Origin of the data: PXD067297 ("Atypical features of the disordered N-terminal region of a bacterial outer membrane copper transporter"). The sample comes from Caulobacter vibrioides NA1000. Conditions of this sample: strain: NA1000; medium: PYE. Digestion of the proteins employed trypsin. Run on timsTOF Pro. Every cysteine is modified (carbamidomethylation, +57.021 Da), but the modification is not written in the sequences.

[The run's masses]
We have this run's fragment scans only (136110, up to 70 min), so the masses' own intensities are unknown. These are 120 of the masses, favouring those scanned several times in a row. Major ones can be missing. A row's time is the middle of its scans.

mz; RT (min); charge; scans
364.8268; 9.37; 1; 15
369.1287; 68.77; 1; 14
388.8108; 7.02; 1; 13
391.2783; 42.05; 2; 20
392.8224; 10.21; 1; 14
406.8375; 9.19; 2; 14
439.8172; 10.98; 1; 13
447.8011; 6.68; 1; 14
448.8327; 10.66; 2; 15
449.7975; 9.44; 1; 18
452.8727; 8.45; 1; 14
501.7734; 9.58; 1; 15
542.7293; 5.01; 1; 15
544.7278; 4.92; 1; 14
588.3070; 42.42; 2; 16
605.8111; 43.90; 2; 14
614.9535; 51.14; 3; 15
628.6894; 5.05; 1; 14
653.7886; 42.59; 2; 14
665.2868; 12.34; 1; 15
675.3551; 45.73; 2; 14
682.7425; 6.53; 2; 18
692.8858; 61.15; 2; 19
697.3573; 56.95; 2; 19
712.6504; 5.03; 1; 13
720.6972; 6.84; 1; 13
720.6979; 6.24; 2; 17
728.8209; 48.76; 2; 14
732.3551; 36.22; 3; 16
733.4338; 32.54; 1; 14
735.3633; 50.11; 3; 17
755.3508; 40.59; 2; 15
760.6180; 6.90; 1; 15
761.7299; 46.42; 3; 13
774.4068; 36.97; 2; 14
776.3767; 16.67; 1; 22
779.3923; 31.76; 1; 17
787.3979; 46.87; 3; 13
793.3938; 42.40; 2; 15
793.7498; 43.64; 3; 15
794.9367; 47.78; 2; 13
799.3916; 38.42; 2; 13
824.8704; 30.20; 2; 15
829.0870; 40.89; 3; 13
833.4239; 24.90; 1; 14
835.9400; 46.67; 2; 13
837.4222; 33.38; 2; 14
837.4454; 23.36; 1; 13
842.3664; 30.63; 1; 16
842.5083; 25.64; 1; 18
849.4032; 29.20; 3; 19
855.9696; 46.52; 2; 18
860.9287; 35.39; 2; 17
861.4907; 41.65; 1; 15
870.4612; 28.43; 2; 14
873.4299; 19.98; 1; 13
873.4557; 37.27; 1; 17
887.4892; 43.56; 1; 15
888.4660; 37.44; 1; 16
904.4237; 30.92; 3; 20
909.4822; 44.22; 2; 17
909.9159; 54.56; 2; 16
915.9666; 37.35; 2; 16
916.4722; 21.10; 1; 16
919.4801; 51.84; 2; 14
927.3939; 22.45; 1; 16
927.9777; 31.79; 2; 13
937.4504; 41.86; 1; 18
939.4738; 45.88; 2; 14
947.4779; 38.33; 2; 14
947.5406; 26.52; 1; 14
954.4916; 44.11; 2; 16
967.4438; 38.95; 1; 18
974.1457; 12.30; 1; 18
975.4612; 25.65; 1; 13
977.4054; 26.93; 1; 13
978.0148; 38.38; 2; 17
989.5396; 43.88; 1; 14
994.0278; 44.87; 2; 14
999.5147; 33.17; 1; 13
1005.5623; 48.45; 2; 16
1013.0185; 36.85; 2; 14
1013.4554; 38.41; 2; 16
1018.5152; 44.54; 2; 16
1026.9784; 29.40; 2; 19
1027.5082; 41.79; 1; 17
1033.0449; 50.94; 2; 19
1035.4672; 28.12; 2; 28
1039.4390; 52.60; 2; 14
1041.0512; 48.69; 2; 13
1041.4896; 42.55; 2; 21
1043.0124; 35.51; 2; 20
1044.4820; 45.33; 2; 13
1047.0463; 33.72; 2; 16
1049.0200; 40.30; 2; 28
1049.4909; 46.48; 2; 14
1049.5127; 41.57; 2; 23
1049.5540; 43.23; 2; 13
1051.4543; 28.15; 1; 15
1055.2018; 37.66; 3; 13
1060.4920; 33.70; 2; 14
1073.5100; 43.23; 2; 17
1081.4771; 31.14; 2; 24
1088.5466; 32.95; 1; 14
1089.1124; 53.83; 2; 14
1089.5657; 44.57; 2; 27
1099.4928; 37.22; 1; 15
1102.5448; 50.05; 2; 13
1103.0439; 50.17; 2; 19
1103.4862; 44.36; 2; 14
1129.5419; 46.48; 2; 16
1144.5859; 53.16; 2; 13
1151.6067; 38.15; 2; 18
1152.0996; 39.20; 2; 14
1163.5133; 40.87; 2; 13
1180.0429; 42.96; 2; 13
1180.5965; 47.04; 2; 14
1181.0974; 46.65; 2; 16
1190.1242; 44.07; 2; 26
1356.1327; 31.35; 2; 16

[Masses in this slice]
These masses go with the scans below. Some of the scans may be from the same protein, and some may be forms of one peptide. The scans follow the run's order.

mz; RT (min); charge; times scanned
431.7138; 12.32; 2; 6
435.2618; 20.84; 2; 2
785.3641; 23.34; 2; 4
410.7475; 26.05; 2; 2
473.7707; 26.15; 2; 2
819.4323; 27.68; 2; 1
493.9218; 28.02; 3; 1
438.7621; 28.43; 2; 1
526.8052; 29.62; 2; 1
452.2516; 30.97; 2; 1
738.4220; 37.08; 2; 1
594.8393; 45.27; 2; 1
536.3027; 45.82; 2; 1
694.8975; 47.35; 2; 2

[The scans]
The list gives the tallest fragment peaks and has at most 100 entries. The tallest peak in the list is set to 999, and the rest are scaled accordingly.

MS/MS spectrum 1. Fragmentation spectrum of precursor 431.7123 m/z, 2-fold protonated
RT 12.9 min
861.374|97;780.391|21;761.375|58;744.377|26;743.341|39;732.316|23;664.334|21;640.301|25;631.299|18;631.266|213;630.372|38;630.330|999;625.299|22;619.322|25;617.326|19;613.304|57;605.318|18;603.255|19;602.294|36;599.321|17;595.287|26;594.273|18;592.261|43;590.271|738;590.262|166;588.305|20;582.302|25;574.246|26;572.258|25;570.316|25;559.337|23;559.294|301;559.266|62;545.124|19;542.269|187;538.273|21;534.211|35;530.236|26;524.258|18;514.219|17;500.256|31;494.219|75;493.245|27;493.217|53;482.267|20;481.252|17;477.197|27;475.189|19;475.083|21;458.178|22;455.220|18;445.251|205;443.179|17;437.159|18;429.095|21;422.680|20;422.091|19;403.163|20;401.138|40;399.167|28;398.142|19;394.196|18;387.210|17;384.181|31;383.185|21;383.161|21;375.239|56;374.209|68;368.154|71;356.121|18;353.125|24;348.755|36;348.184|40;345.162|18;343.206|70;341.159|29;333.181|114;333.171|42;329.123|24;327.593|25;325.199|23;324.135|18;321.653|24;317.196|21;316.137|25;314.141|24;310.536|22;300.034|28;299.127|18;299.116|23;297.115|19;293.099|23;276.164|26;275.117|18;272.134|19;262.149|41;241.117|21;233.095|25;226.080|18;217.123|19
Putative IDs: {"TMANAGAAR": "99%"}
Explained peaks:
317.196  y3
445.251  y5
559.294  y6
630.330  y7
761.375  y8
233.095  b2
542.269  y6-17
613.304  y7-17

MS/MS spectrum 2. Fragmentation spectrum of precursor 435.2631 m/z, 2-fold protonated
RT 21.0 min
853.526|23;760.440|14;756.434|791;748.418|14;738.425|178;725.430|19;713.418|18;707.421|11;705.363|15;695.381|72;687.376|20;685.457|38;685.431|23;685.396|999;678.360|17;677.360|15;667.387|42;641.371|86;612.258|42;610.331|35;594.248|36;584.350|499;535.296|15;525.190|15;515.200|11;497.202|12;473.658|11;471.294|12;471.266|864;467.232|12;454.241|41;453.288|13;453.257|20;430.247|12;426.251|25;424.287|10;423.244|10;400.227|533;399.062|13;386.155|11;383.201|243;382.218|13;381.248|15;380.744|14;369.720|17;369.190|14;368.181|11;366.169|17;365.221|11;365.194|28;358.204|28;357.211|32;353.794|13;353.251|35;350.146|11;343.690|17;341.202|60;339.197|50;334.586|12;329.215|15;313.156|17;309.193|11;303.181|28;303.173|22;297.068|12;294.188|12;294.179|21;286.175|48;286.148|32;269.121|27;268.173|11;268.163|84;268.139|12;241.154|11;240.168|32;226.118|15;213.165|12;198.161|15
Putative IDs: {"IATLAPQR": "99%"}
Explained peaks:
400.227  y3
471.266  y4
584.350  y5
685.396  y6
756.434  y7
286.175  b3
286.148  y2-17
382.218  y3-18
383.201  y3-17
453.257  y4-18
454.241  y4-17
667.387  y6-18
738.425  y7-18
369.720  y7-18^2+
268.163  b3-18
381.248  b4-18
226.118  int(PQ)
357.211  int(ATLA)

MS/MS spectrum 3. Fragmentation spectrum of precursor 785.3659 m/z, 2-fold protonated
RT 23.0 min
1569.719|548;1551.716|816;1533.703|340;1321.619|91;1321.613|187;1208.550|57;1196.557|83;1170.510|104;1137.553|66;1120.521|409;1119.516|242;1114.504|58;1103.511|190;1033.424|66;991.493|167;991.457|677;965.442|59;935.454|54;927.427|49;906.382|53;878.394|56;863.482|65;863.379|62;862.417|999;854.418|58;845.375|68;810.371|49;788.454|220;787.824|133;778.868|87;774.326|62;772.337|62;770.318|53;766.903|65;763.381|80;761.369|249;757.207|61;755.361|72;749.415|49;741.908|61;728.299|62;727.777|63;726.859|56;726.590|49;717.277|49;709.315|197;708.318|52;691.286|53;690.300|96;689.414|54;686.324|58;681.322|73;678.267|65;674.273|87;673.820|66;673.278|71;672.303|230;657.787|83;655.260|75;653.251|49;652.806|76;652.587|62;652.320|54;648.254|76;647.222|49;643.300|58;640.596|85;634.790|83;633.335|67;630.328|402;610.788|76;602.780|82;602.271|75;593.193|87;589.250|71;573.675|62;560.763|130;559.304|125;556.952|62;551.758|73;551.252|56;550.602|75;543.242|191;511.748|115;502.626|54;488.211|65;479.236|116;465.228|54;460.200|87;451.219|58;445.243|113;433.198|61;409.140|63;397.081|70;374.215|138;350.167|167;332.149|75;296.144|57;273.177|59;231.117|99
Putative IDs: {"TFTTQETMANAGAAR": "99%"}
Explained peaks:
374.215  y4
630.328  y7
761.369  y8
862.417  y9
991.457  y10
1119.516  y11
610.788  y12^2+
1321.619  y13
350.167  b3
451.219  b4
708.318  b6
551.252  y11-18^2+
551.758  y11-17^2+
602.271  y12-17^2+
652.806  y13-17^2+
231.117  b2-18
690.300  b6-18
691.286  b6-17
1569.719  prec
460.200  int(TTQE)

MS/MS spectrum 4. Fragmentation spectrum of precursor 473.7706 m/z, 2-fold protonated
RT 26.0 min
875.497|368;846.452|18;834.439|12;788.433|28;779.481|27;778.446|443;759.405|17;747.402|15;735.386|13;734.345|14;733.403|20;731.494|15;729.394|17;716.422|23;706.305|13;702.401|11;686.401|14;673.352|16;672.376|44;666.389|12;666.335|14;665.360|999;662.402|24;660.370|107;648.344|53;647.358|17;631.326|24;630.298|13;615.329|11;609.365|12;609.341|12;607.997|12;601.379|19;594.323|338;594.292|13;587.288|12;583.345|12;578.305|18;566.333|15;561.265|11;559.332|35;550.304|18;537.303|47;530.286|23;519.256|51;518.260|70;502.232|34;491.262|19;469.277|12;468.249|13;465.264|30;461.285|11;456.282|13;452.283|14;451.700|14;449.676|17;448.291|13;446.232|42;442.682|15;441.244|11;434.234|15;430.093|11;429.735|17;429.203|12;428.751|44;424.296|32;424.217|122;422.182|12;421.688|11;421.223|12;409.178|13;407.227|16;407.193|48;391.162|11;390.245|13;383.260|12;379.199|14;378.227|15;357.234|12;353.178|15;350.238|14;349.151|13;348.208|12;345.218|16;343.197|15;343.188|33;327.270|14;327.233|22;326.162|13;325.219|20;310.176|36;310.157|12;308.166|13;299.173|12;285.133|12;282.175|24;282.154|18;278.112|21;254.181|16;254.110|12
Putative IDs: {"APIAGLNYK": "99%"}
Explained peaks:
310.176  y2
424.217  y3
537.303  y4
594.323  y5
665.360  y6
778.446  y7
875.497  y8
407.193  y3-17
429.735  y8-17^2+
278.112  int(NY)
452.283  int(PIAGL)

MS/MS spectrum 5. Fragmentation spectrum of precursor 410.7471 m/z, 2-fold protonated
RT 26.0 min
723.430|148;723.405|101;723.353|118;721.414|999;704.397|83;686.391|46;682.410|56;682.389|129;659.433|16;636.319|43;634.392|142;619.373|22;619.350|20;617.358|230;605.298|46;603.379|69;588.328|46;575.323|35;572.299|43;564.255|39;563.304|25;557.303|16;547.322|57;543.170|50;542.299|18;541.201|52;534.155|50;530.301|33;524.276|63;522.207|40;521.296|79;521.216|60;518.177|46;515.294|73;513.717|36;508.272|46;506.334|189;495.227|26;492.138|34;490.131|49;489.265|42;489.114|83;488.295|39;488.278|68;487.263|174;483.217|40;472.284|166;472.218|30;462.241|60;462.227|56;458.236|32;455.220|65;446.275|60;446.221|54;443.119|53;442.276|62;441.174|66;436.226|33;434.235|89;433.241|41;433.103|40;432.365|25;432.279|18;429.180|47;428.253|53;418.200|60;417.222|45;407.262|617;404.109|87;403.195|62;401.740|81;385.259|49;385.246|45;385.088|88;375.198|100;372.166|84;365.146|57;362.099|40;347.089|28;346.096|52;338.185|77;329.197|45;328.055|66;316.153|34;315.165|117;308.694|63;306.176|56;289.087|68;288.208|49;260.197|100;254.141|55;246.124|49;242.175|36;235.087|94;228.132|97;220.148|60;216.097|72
Putative IDs: {"VSQVFLK": "95%"}
Explained peaks:
260.197  y2
407.262  y3
506.334  y4
634.392  y5
721.414  y6
315.165  b3
617.358  y5-17
704.397  y6-17
401.740  prec-18^2+

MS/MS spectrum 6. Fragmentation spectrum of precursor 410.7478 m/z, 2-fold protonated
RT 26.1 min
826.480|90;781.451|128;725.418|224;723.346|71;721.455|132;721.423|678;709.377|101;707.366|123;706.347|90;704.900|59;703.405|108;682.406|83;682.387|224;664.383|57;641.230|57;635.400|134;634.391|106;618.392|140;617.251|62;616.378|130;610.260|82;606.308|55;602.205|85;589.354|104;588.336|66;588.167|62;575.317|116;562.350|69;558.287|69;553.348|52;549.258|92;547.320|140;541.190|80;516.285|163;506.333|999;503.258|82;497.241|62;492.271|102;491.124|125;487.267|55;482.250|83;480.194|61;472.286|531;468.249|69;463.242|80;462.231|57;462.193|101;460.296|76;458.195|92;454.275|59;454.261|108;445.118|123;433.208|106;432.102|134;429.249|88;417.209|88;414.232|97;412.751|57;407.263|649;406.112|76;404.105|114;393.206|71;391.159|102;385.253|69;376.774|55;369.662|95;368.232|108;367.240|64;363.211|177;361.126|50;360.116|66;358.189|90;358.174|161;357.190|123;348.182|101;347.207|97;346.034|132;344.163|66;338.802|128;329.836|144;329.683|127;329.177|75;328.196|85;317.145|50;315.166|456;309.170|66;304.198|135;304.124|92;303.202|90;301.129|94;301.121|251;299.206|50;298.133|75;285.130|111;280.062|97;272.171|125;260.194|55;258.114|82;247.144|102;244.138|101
Same precursor as scan 5 and at about the same time. Shared peaks include scan 5's b3, y2, y3, y4, y5 and y6.
Putative IDs: {"VSQVFLK": "95%"}
Explained peaks:
260.194  y2
407.263  y3
506.333  y4
634.391  y5
721.423  y6
315.166  b3
414.232  b4
462.231  int(SQVF)

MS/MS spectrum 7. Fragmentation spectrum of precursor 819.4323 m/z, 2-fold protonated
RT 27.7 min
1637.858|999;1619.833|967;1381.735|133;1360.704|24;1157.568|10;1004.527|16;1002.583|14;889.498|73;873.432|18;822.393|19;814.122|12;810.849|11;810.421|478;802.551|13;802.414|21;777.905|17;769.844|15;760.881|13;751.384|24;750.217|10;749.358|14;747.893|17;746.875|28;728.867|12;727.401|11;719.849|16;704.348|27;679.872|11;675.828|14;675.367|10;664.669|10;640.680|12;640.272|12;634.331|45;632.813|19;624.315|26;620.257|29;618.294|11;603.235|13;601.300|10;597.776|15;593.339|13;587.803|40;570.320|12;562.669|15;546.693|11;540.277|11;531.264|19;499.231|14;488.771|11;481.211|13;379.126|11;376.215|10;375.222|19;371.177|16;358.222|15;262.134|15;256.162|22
Putative IDs: {"QGANQHLAAISTALDK": "90%"}
Explained peaks:
375.222  y3
634.331  y6
889.498  y9
1002.583  y10
570.320  y11^2+
1381.735  y13
499.231  b5
749.358  b7
1004.527  b10
481.211  b5-18
873.432  b9-18
587.803  b12-18^2+
679.872  b14-18^2+
810.421  prec-18^2+
1637.858  prec

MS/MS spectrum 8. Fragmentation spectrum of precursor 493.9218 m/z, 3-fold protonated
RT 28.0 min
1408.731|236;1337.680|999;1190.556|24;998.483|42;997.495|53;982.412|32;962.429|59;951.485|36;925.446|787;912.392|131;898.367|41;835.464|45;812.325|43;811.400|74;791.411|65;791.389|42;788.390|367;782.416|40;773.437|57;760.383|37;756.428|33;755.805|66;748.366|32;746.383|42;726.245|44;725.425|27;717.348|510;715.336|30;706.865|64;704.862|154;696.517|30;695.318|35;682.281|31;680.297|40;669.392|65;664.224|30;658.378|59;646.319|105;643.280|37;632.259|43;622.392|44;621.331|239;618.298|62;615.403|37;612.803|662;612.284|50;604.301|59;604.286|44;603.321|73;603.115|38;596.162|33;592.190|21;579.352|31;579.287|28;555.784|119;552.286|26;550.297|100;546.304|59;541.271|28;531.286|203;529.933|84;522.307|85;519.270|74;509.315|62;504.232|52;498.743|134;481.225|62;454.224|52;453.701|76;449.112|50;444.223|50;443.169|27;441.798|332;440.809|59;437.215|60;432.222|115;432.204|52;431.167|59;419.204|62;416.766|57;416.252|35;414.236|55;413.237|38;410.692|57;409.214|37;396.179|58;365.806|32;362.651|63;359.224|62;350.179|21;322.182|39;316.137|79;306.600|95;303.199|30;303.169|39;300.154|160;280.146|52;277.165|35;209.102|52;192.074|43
Putative IDs: {"AALDLAHAADVEGAR": "99%"}
Explained peaks:
432.222  y4
531.286  y5
646.319  y6
717.348  y7
788.390  y8
925.446  y9
498.743  y10^2+
612.803  y12^2+
1337.680  y13
1408.731  y14
704.862  y14^2+
350.179  y7-18^2+
454.224  y9-18^2+
604.286  y12-17^2+
209.102  int(AH)
300.154  int(ALD)
413.237  int(ALDL)
437.215  int(DLAH)

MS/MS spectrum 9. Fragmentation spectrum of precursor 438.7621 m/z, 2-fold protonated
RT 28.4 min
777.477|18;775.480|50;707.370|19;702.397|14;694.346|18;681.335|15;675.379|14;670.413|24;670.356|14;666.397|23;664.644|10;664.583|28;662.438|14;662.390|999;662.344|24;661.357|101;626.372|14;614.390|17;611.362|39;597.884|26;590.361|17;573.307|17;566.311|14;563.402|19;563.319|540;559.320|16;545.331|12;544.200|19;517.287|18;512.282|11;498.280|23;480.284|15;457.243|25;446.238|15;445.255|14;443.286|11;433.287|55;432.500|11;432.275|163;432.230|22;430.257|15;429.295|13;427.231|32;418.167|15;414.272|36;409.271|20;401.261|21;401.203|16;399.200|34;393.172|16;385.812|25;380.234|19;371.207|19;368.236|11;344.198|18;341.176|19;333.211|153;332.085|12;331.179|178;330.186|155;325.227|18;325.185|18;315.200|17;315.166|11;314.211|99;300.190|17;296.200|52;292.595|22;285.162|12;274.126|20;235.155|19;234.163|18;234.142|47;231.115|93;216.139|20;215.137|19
Putative IDs: {"TLVMVVSK": "99%"}
Explained peaks:
234.142  y2
333.211  y3
432.275  y4
563.319  y5
662.390  y6
775.480  y7
215.137  b2
314.211  b3
445.255  b4
315.200  y3-18
414.272  y4-18
296.200  b3-18
427.231  b4-18
430.257  prec-17^2+
231.115  int(VM)
330.186  int(VMV)
344.198  int(LVM)

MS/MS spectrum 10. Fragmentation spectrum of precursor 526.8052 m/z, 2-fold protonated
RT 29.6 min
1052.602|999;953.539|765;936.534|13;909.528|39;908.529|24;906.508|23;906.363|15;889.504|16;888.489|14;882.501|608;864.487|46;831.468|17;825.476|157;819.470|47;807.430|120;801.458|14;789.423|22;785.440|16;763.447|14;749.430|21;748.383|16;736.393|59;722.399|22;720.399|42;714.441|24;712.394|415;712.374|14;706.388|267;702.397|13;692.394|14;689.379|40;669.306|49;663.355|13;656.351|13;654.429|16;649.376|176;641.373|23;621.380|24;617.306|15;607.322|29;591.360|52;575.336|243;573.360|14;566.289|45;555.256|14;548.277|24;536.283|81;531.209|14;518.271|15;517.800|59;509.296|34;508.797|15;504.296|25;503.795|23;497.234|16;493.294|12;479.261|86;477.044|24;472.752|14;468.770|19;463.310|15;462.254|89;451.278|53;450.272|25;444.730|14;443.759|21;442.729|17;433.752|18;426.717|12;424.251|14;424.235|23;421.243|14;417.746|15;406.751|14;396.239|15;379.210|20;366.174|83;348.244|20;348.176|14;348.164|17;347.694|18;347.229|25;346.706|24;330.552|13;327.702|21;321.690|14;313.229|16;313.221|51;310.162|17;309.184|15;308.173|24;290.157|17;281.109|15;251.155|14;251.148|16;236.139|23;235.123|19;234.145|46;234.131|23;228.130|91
Putative IDs: {"VAGLHLDLSK": "99%"}
Explained peaks:
234.145  y2
347.229  y3
462.254  y4
575.336  y5
712.394  y6
825.476  y7
882.501  y8
953.539  y9
228.130  b3
591.360  b6
706.388  b7
819.470  b8
906.508  b9
347.694  y6-18^2+
864.487  y8-18
573.360  b6-18
801.458  b8-18
888.489  b9-18
517.800  prec-18^2+
1052.602  prec
251.148  int(LH)
308.173  int(GLH)
366.174  int(HLD)
379.210  int(AGLH)
479.261  int(LHLD)

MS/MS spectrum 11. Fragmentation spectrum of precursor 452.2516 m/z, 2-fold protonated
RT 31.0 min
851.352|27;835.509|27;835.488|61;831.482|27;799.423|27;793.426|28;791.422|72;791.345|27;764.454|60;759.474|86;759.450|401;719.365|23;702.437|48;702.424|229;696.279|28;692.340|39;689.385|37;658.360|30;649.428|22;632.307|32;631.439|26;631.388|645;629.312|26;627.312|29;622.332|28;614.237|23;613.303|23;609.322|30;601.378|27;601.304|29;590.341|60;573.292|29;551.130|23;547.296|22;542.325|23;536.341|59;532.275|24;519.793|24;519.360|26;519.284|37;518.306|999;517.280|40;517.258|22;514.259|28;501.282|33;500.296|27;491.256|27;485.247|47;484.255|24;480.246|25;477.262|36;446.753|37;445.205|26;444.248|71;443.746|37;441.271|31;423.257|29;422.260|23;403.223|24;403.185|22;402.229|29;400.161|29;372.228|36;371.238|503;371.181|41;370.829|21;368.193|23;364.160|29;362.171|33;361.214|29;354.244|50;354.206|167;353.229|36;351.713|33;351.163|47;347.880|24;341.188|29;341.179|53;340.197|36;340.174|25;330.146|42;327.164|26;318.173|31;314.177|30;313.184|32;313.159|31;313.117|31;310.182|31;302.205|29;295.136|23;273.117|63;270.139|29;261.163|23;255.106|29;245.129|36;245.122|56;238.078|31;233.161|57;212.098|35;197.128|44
Putative IDs: {"GSGALFPVR": "99%"}
Explained peaks:
371.238  y3
518.306  y4
631.388  y5
702.424  y6
351.713  y6^2+
759.450  y7
273.117  b4
353.229  y3-18
500.296  y4-18
501.282  y4-17
255.106  b4-18
368.193  b5-18
245.122  a4
197.128  int(PV)
245.129  int(FP)

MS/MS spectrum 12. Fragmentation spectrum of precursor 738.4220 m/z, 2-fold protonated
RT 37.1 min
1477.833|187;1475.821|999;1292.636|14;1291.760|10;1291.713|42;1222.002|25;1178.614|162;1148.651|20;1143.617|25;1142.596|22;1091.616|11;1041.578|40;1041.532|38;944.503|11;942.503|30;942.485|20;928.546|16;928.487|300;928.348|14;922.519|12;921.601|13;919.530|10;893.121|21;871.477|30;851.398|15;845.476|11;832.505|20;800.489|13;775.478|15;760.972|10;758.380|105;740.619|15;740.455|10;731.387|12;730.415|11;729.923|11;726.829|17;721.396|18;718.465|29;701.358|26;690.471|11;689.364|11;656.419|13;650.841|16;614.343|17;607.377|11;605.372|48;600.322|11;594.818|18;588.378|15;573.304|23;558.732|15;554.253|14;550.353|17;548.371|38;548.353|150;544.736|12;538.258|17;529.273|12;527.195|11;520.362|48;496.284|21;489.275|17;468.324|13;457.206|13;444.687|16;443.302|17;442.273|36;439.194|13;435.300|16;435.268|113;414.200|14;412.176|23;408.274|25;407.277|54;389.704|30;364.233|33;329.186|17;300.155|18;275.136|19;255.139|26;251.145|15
Putative IDs: {"AILHIGIGGSDLGPR": "99%"}
Explained peaks:
442.273  y4
701.358  y7
758.380  y8
871.477  y9
928.487  y10
1041.578  y11
1178.614  y12
1291.713  y13
435.268  b4
548.353  b5
605.372  b6
718.465  b7
775.478  b8
832.505  b9
919.530  b10
407.277  a4
520.362  a5
690.471  a7
364.233  int(ILH)

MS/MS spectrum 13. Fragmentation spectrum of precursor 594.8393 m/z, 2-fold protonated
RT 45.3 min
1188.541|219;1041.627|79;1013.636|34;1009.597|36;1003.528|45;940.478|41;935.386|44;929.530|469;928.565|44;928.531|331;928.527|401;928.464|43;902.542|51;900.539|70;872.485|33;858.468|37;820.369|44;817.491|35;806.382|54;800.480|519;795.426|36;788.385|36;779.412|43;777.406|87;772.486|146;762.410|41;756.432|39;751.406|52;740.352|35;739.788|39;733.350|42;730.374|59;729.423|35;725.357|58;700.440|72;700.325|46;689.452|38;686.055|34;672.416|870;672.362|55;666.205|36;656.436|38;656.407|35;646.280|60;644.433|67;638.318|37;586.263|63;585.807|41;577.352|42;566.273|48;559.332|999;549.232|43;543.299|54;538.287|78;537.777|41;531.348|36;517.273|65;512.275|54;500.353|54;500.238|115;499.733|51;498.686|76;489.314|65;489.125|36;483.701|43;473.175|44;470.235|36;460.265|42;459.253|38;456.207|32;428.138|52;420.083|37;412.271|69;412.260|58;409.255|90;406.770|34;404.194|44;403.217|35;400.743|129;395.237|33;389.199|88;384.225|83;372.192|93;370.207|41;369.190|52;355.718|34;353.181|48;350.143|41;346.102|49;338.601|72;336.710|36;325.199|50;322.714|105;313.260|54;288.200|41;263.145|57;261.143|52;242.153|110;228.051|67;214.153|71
Putative IDs: {"RLAAFLQQLE": "98%"}
Explained peaks:
261.143  y2
389.199  y3
777.406  y6
412.271  b4
559.332  b5
672.416  b6
336.710  b6^2+
800.480  b7
400.743  b7^2+
928.531  b8
1041.627  b9
500.238  y4-17
395.237  b4-17
900.539  a8
370.207  int(LQQ)
517.273  int(FLQQ)

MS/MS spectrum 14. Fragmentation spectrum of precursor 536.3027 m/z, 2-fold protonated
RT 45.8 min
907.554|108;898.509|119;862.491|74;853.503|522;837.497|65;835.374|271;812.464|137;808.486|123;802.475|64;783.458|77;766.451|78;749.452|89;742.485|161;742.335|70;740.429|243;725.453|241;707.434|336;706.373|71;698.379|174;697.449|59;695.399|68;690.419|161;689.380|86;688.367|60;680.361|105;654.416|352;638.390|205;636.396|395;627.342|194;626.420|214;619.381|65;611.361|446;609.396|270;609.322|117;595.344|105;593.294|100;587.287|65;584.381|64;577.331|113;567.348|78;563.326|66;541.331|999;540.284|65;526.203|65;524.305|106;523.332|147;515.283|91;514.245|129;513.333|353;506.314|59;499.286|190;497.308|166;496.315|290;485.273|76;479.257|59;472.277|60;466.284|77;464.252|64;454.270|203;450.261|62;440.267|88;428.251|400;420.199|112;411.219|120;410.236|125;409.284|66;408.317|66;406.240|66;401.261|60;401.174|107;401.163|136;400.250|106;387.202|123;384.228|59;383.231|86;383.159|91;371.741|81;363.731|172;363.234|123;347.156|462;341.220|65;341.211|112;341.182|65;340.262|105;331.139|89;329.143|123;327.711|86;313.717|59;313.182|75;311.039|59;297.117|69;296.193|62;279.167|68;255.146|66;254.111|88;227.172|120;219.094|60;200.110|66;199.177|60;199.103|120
Putative IDs: {"LLSNLLAQAE": "99%"}
Explained peaks:
219.094  y2
347.156  y3
227.172  b2
428.251  b4
541.331  b5
654.416  b6
725.453  b7
853.503  b8
329.143  y3-18
401.163  y4-17
514.245  y5-17
627.342  y6-17
296.193  b3-18
410.236  b4-18
411.219  b4-17
523.332  b5-18
524.305  b5-17
636.396  b6-18
707.434  b7-18
199.177  a2
400.250  a4
513.333  a5
626.420  a6

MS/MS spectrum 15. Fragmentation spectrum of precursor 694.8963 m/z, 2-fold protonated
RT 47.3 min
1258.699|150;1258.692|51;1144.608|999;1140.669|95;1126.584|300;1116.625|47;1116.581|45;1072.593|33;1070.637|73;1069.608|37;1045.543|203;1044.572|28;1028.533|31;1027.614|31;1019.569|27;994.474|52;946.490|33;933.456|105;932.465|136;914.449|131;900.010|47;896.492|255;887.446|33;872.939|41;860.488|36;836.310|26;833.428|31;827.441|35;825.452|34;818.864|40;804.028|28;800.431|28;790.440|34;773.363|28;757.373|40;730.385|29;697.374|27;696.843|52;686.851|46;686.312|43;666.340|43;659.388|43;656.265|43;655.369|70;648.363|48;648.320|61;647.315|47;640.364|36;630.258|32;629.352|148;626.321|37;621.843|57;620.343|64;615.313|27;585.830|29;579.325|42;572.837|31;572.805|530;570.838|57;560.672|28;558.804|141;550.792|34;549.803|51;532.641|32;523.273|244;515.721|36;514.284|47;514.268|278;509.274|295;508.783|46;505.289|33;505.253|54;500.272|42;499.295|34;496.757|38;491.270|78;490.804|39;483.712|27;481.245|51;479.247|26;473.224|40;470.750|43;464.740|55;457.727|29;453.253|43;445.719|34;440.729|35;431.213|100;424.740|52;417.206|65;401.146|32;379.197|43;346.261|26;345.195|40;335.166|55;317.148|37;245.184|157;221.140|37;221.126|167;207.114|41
Putative IDs: {"TFAGNRPSTLVLL": "98%"}
Explained peaks:
245.184  y2
1140.669  y11
570.838  y11^2+
647.315  b6
932.465  b9
1045.543  b10
523.273  b10^2+
1144.608  b11
572.805  b11^2+
629.352  b12^2+
473.224  b5-18
914.449  b9-18
457.727  b9-18^2+
1028.533  b10-17
514.268  b10-18^2+
1126.584  b11-18
620.343  b12-18^2+
221.126  a2

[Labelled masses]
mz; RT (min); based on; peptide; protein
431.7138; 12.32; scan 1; TMANAGAAR; pgi
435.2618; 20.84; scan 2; IATLAPQR; pgi
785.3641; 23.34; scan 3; TFTTQETMANAGAAR; pgi
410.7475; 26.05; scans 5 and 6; VSQVFLK; MutT/nudix family hydrolase (A0A0H3C7B5)
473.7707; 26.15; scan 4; APIAGLNYK; MutT/nudix family hydrolase (A0A0H3C7B5)
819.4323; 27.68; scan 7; QGANQHLAAISTALDK; pgi
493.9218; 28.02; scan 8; AALDLAHAADVEGAR; pgi
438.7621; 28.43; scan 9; TLVMVVSK; pgi
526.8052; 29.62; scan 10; VAGLHLDLSK; pgi
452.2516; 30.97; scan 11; GSGALFPVR; Fumarylpyruvate hydrolase (A0A0H3CE09)
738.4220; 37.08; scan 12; AILHIGIGGSDLGPR; pgi
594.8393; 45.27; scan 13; RLAAFLQQLE; pgi
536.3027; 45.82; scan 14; LLSNLLAQAE; pgi
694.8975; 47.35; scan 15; TFAGNRPSTLVLL; pgi

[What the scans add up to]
- Scans 1, 2, 3, 7, 8, 9, 10, 12, 13, 14 and 15: 11 peptides of Glucose-6-phosphate isomerase (pgi, B8GY92). These scans cover residues 41-50, 60-74, 144-158, 196-218, 228-243, 338-347, 414-423 and 448-468 of its 539 residues.
- Scans 4, 5 and 6: 2 peptides of MutT/nudix family hydrolase (CCNA_01184, A0A0H3C7B5). These scans cover residues 6-14 and 82-88 of its 148 residues.